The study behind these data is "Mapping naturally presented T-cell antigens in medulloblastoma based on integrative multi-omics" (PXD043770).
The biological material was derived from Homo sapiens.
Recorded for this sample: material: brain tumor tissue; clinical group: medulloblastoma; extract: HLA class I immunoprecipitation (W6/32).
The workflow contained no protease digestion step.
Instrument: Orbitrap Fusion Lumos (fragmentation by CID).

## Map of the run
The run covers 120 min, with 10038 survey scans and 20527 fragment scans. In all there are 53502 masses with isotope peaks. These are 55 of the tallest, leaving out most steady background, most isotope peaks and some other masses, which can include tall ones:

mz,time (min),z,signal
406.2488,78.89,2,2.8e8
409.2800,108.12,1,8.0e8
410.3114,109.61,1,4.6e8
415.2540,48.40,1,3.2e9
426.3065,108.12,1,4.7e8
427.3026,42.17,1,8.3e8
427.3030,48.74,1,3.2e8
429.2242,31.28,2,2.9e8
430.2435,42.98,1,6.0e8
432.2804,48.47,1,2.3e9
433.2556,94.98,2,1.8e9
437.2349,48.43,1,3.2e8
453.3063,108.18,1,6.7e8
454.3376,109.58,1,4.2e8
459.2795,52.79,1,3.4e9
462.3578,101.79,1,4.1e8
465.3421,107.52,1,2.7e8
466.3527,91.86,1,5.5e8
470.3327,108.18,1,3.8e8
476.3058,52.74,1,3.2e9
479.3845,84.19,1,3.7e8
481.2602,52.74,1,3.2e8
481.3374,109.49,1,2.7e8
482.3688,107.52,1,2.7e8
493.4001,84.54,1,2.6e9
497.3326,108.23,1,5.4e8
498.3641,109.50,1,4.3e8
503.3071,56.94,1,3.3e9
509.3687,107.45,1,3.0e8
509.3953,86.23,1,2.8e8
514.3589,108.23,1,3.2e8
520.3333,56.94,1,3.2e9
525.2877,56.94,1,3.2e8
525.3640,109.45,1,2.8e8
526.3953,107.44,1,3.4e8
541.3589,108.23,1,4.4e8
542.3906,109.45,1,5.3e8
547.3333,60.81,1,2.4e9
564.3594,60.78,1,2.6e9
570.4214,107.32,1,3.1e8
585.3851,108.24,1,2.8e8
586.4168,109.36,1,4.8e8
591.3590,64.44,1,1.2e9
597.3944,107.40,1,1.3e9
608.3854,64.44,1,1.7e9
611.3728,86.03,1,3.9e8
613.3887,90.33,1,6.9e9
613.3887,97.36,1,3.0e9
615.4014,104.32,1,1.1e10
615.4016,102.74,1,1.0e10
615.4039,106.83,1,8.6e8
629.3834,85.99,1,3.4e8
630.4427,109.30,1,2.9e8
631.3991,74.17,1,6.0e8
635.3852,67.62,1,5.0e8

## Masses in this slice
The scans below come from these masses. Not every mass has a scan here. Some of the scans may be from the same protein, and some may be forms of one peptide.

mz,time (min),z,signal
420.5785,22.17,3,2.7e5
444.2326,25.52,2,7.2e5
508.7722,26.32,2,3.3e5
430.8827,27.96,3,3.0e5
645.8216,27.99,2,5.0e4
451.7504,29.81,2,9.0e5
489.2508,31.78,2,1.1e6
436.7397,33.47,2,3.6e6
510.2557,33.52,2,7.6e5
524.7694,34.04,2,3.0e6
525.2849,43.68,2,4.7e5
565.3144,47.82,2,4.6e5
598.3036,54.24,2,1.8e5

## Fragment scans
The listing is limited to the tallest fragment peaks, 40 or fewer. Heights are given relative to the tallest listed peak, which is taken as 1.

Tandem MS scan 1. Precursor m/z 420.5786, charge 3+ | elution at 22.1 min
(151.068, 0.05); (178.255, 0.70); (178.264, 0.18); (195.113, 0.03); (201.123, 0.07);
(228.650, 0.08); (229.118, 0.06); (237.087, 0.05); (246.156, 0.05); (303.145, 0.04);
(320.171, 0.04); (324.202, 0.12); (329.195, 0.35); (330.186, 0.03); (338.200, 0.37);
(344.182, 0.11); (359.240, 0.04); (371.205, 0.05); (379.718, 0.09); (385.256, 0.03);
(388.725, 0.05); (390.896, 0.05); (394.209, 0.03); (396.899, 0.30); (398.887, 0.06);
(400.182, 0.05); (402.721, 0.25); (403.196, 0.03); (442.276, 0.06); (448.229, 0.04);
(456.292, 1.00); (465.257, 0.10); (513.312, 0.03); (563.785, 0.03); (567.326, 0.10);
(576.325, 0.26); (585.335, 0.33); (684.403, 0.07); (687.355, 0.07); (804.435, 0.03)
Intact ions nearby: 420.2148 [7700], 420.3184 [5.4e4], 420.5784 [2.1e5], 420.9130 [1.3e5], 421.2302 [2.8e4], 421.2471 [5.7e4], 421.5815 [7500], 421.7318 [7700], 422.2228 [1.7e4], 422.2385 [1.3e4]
Best candidate: YRQKVEPLRA, 0.99
Source protein: Apolipoprotein A-I (APOA1, P02647)
Identified fragments: [(246.16, "y2"), (359.24, "y3"), (456.29, "y4"), (228.65, "y4^2+"), (585.34, "y5"), (684.40, "y6"), (320.17, "b2"), (448.23, "b3"), (576.33, "b4"), (338.20, "b5^2+"), (804.44, "b6"), (402.72, "b6^2+"), (567.33, "y5-H2O"), (303.15, "b2-NH3"), (329.20, "b5-H2O^2+"), (394.21, "b6-NH3^2+"), (201.12, "internal-VE-CO"), (229.12, "internal-VE")]

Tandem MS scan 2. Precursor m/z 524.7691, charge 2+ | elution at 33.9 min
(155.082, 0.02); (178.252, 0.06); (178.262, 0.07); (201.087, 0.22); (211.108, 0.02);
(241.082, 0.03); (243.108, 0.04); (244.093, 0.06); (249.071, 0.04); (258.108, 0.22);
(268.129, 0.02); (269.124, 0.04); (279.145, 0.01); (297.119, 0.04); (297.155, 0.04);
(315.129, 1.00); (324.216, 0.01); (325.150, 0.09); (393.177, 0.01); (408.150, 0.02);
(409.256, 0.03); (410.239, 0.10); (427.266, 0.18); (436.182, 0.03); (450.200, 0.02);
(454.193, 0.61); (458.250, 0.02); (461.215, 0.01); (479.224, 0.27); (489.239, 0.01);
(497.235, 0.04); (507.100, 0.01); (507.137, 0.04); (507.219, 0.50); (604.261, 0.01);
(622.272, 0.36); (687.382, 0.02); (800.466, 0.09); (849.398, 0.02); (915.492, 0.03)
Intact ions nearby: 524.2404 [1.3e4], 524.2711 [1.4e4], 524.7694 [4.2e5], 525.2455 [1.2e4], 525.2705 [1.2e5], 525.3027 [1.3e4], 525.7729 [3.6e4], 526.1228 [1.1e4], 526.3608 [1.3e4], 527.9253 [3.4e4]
Best candidate: AKVQPYLDD, 0.99
Source protein: Apolipoprotein A-I (APOA1, P02647)
Identified fragments: [(249.07, "y2"), (622.27, "y5"), (849.40, "y7"), (427.27, "b4"), (687.38, "b6"), (800.47, "b7"), (915.49, "b8"), (458.25, "b8^2+"), (604.26, "y5-H2O"), (409.26, "b4-H2O"), (410.24, "b4-NH3")]

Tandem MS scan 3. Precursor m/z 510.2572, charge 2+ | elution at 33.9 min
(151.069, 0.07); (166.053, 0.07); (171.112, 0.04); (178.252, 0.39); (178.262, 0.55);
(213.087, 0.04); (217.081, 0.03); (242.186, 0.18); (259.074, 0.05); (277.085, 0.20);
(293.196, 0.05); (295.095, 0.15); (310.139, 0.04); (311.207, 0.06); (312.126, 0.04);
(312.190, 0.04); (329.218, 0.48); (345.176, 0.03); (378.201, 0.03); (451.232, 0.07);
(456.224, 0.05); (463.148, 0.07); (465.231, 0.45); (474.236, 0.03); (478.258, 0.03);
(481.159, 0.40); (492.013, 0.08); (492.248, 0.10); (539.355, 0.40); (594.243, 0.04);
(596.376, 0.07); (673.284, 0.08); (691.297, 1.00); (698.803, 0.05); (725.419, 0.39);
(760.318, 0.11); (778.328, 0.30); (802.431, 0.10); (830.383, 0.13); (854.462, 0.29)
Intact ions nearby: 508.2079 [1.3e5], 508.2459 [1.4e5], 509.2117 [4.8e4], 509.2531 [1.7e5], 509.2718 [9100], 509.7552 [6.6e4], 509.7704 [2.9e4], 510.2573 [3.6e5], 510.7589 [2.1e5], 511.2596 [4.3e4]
Best candidate: KLSPLGEEM(ox), 0.99
Source protein: Apolipoprotein A-I (APOA1, P02647)
Identified fragments: [(166.05, "y1"), (295.10, "y2"), (481.16, "y4"), (594.24, "y5"), (691.30, "y6"), (778.33, "y7"), (242.19, "b2"), (329.22, "b3"), (539.36, "b5"), (596.38, "b6"), (725.42, "b7"), (854.46, "b8"), (277.09, "y2-H2O"), (463.15, "y4-H2O"), (673.28, "y6-H2O"), (760.32, "y7-H2O"), (311.21, "b3-H2O"), (312.19, "b3-NH3"), (478.26, "parent-CH4SO^2+"), (171.11, "internal-LG")]

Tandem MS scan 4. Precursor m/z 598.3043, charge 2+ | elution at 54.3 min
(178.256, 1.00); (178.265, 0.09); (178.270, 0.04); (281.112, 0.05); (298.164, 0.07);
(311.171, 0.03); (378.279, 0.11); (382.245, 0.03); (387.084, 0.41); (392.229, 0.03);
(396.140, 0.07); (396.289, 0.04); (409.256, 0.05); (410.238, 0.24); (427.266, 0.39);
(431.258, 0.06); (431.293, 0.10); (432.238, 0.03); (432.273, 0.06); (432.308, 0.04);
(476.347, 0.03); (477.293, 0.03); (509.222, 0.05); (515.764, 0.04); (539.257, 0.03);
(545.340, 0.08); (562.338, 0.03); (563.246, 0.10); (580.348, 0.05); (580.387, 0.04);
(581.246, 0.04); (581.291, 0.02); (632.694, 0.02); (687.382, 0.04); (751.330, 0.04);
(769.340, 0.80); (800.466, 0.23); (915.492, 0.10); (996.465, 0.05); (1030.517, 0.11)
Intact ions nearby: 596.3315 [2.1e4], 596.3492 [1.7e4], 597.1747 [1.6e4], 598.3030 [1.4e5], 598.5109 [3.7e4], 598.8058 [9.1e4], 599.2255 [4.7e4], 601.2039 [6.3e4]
Relative to scan 2, this peptide measures about 147.07 Da heavier. Recurring here: scan 2's b4, b6, b7 and b8. Moved by the same mass: that scan's y2 to 396.14 (y3 here), y5 to 769.34 (y6 here), y7 to 996.47 (y8 here).
Best candidate: AKVQPYLDDF, 0.99
Source protein: Apolipoprotein A-I (APOA1, P02647)
Identified fragments: [(281.11, "y2"), (396.14, "y3"), (509.22, "y4"), (769.34, "y6"), (996.47, "y8"), (427.27, "b4"), (687.38, "b6"), (800.47, "b7"), (915.49, "b8"), (1030.52, "b9"), (515.76, "b9^2+"), (751.33, "y6-H2O"), (409.26, "b4-H2O"), (410.24, "b4-NH3")]

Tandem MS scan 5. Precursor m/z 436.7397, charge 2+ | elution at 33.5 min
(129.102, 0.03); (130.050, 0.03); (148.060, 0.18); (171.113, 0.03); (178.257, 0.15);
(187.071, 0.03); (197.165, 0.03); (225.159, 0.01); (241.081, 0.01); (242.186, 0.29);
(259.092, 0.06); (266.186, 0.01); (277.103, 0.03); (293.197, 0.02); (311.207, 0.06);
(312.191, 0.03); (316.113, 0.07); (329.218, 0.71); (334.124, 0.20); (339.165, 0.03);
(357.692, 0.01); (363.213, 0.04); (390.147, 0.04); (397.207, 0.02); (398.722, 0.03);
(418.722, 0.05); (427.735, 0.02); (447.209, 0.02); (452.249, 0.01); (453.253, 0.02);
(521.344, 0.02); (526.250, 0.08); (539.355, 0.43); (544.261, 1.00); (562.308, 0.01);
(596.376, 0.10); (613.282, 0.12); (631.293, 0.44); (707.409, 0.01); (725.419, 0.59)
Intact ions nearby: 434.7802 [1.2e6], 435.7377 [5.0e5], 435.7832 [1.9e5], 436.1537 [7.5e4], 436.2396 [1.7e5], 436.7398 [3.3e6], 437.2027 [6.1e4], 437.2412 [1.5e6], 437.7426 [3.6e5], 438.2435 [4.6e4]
Compared with scan 3, this peptide measures about 147.03 Da lighter. Shared peaks include that scan's b2, b3, b5, b6 and b7. Shifted by that mass: that scan's y2 to 148.06 (y1 here), y4 to 334.12 (y3 here), y5 to 447.21 (y4 here), y6 to 544.26 (y5 here), y7 to 631.29 (y6 here).
Best candidate: KLSPLGEE, 0.99
Source protein: Apolipoprotein A-I (APOA1, P02647)
Identified fragments: [(148.06, "y1"), (277.10, "y2"), (334.12, "y3"), (447.21, "y4"), (544.26, "y5"), (631.29, "y6"), (242.19, "b2"), (329.22, "b3"), (539.36, "b5"), (596.38, "b6"), (725.42, "b7"), (363.21, "b7^2+"), (130.05, "y1-H2O"), (259.09, "y2-H2O"), (316.11, "y3-H2O"), (526.25, "y5-H2O"), (613.28, "y6-H2O"), (225.16, "b2-NH3"), (311.21, "b3-H2O"), (312.19, "b3-NH3"), (521.34, "b5-H2O"), (707.41, "b7-H2O"), (427.74, "parent-H2O^2+"), (171.11, "internal-LG"), (187.07, "internal-GE"), (397.21, "internal-PLGE")]

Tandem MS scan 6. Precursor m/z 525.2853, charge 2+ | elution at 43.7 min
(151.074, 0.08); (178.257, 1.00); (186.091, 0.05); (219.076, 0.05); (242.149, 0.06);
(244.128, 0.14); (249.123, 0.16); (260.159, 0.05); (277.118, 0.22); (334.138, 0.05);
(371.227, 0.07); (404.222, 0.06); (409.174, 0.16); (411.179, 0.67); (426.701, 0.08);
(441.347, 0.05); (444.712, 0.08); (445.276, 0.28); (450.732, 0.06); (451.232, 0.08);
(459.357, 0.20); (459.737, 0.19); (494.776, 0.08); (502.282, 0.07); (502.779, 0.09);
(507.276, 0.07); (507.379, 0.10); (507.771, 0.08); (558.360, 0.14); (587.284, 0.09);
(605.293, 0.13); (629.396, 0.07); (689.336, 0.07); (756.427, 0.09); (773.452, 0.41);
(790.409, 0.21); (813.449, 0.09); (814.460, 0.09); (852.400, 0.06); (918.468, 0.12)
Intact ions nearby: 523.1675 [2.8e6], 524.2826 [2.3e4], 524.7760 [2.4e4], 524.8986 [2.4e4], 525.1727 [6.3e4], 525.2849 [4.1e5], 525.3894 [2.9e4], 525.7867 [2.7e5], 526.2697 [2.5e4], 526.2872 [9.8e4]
Best candidate: FEGSALGKQL, 0.99
Source protein: Apolipoprotein A-I (APOA1, P02647)
Identified fragments: [(260.16, "y2"), (445.28, "y4"), (558.36, "y5"), (629.40, "y6"), (773.45, "y8"), (277.12, "b2"), (334.14, "b3"), (605.29, "b6"), (790.41, "b8"), (918.47, "b9"), (459.74, "b9^2+"), (242.15, "y2-H2O"), (371.23, "y3-NH3"), (756.43, "y8-NH3"), (587.28, "b6-H2O"), (450.73, "b9-H2O^2+"), (249.12, "a2")]

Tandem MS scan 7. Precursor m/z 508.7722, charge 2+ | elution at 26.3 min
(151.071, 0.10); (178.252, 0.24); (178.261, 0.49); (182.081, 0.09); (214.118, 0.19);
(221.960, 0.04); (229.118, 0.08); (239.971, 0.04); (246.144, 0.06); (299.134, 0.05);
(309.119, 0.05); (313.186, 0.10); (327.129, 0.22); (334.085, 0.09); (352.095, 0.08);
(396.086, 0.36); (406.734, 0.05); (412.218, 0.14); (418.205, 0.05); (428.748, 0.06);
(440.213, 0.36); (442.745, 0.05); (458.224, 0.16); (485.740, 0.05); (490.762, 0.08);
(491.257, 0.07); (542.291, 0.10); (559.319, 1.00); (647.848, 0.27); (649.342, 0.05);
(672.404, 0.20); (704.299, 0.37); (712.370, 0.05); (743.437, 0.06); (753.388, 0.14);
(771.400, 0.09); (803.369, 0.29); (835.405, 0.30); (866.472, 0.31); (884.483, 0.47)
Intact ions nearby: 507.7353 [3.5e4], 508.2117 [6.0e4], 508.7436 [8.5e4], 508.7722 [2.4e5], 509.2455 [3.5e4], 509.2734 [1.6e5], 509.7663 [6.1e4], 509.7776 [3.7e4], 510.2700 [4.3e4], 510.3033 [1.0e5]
Best candidate: EGSALGKQLN, 0.99
Source protein: Apolipoprotein A-I (APOA1, P02647)
Identified fragments: [(246.14, "y2"), (559.32, "y5"), (672.40, "y6"), (743.44, "y7"), (458.22, "b5"), (771.40, "b8"), (884.48, "b9"), (442.75, "b9^2+"), (229.12, "y2-NH3"), (542.29, "y5-NH3"), (406.73, "y8-H2O^2+"), (327.13, "b4-H2O"), (440.21, "b5-H2O"), (753.39, "b8-H2O"), (866.47, "b9-H2O")]

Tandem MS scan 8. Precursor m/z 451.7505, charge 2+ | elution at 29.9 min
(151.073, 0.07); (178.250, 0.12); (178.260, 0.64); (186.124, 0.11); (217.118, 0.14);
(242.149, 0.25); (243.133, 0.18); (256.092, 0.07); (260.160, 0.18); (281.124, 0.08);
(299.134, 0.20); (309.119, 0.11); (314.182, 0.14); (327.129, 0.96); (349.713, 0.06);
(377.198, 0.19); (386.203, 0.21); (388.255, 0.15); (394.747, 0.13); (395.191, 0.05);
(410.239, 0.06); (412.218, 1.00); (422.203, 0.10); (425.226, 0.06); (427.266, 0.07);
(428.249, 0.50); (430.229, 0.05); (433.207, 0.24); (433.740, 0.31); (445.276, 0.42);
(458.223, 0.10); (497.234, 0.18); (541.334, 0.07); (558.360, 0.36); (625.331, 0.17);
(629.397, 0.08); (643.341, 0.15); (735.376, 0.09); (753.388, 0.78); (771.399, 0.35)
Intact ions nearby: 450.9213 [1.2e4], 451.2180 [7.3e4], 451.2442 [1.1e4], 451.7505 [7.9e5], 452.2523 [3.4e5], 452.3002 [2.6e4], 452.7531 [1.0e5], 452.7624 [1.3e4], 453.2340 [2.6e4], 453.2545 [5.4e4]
Relative to scan 7, this peptide measures about 114.04 Da lighter. The peaks in common include scan 7's b5 and b8. Moved by the same mass: scan 7's y5 to 445.28 (y4 here), y6 to 558.36 (y5 here), y7 to 629.40 (y6 here).
Best candidate: EGSALGKQL, 0.99
Source protein: Apolipoprotein A-I (APOA1, P02647)
Identified fragments: [(260.16, "y2"), (388.26, "y3"), (445.28, "y4"), (558.36, "y5"), (629.40, "y6"), (458.22, "b5"), (643.34, "b7"), (771.40, "b8"), (386.20, "b8^2+"), (242.15, "y2-H2O"), (243.13, "y2-NH3"), (427.27, "y4-H2O"), (428.25, "y4-NH3"), (541.33, "y5-NH3"), (349.71, "y7-H2O^2+"), (256.09, "b3-H2O"), (327.13, "b4-H2O"), (497.23, "b6-H2O"), (625.33, "b7-H2O"), (753.39, "b8-H2O"), (377.20, "b8-H2O^2+"), (430.23, "a5"), (186.12, "internal-GK"), (314.18, "internal-GKQ")]

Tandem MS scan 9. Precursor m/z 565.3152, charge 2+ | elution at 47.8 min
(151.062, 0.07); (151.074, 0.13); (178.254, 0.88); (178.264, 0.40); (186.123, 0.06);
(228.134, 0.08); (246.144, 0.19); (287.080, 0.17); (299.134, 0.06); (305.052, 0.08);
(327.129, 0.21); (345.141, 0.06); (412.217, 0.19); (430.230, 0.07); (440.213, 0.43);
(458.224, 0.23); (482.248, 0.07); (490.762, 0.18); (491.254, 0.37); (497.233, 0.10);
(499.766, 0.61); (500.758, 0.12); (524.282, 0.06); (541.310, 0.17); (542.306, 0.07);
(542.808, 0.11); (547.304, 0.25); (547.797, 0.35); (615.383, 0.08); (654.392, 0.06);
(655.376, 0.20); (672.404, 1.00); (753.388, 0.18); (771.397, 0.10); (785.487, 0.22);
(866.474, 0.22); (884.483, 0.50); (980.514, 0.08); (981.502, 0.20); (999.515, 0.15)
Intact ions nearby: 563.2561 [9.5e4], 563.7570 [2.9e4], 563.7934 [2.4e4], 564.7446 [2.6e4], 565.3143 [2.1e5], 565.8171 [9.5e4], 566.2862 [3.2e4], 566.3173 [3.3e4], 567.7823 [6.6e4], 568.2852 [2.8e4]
Relative to scan 7, the neutral mass is about 113.09 Da heavier. The peaks in common include that scan's b5, b8 and b9. Shifted by that mass: that scan's y5 to 672.40 (y6 here), y6 to 785.49 (y7 here).
Best candidate: EGSALGKQLNL, 0.99
Source protein: Apolipoprotein A-I (APOA1, P02647)
Identified fragments: [(246.14, "y2"), (615.38, "y5"), (672.40, "y6"), (785.49, "y7"), (345.14, "b4"), (458.22, "b5"), (771.40, "b8"), (884.48, "b9"), (499.77, "b10^2+"), (228.13, "y2-H2O"), (655.38, "y6-NH3"), (327.13, "b4-H2O"), (440.21, "b5-H2O"), (497.23, "b6-H2O"), (753.39, "b8-H2O"), (866.47, "b9-H2O"), (980.51, "b10-H2O"), (981.50, "b10-NH3"), (490.76, "b10-H2O^2+"), (491.25, "b10-NH3^2+"), (430.23, "a5"), (186.12, "internal-GK")]

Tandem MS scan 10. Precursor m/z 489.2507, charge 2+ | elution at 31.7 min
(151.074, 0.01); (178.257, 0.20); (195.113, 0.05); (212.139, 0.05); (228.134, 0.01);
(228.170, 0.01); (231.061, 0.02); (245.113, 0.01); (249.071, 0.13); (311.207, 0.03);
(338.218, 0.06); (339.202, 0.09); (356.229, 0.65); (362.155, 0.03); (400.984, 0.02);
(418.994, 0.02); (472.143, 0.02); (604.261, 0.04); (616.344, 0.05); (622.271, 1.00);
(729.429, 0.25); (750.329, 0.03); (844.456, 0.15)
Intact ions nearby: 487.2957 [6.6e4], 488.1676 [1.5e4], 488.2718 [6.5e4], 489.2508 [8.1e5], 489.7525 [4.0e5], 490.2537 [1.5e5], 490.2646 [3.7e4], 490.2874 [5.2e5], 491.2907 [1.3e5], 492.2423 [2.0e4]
Against scan 2, this peptide measures about 71.04 Da lighter. Recurring here: scan 2's y2 and y5. Moved by the same mass: scan 2's b4 to 356.23 (b3 here), b6 to 616.34 (b5 here), b7 to 729.43 (b6 here), b8 to 844.46 (b7 here).
Best candidate: KVQPYLDD, 0.99
Source protein: Apolipoprotein A-I (APOA1, P02647)
Identified fragments: [(249.07, "y2"), (362.16, "y3"), (622.27, "y5"), (750.33, "y6"), (228.17, "b2"), (356.23, "b3"), (616.34, "b5"), (729.43, "b6"), (844.46, "b7"), (231.06, "y2-H2O"), (604.26, "y5-H2O"), (338.22, "b3-H2O"), (339.20, "b3-NH3"), (228.13, "internal-VQ")]

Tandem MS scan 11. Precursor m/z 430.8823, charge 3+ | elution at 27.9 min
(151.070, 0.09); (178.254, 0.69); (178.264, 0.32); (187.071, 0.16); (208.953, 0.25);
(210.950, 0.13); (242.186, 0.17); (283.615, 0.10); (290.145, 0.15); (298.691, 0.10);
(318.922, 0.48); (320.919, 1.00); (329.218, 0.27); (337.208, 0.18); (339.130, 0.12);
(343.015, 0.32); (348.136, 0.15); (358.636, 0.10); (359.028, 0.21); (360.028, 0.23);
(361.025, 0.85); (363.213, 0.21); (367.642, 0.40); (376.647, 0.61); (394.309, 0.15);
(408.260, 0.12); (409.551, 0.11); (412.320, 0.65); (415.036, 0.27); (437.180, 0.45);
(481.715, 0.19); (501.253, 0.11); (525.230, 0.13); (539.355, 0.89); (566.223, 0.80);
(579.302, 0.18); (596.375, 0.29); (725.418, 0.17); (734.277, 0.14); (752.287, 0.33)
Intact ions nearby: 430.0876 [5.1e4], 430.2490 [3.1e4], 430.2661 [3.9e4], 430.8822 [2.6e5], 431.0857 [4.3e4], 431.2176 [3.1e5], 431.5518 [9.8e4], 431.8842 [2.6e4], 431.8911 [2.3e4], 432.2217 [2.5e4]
Compared with scan 3, the neutral mass is about 271.13 Da heavier. The peaks in common include scan 3's b2, b3, b5, b6 and b7. Moved by the same mass: scan 3's y1 to 437.18 (y3 here), y2 to 566.22 (y4 here), y4 to 752.29 (y6 here).
Best candidate: KLSPLGEEM(ox)RD, 0.99
Source protein: Apolipoprotein A-I (APOA1, P02647)
Identified fragments: [(290.15, "y2"), (437.18, "y3"), (566.22, "y4"), (283.62, "y4^2+"), (348.14, "y5^2+"), (752.29, "y6"), (376.65, "y6^2+"), (481.72, "y8^2+"), (525.23, "y9^2+"), (242.19, "b2"), (329.22, "b3"), (539.36, "b5"), (596.38, "b6"), (298.69, "b6^2+"), (725.42, "b7"), (363.21, "b7^2+"), (501.25, "b9^2+"), (579.30, "b10^2+"), (339.13, "y5-H2O^2+"), (734.28, "y6-H2O"), (367.64, "y6-H2O^2+"), (408.26, "b4-H2O"), (409.55, "parent-CH4SO^3+"), (187.07, "internal-GE")]

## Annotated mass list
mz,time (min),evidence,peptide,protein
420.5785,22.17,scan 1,YRQKVEPLRA,APOA1
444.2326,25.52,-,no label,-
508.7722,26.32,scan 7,EGSALGKQLN,APOA1
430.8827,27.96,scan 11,KLSPLGEEM(ox)RD,APOA1
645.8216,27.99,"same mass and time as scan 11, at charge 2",KLSPLGEEM(ox)RD,APOA1
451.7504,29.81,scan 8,EGSALGKQL,APOA1
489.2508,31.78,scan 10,KVQPYLDD,APOA1
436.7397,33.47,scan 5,KLSPLGEE,APOA1
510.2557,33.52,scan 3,KLSPLGEEM(ox),APOA1
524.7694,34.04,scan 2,AKVQPYLDD,APOA1
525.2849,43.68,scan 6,FEGSALGKQL,APOA1
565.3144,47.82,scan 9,EGSALGKQLNL,APOA1
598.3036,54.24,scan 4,AKVQPYLDDF,APOA1

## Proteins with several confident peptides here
- Scans 1, 2, 3, 4, 5, 6, 7, 8, 9, 10 and 11: 11 peptides of Apolipoprotein A-I (APOA1, P02647). These scans cover residues 57-68, 119-128, 139-148 and 164-174 of its 267 residues.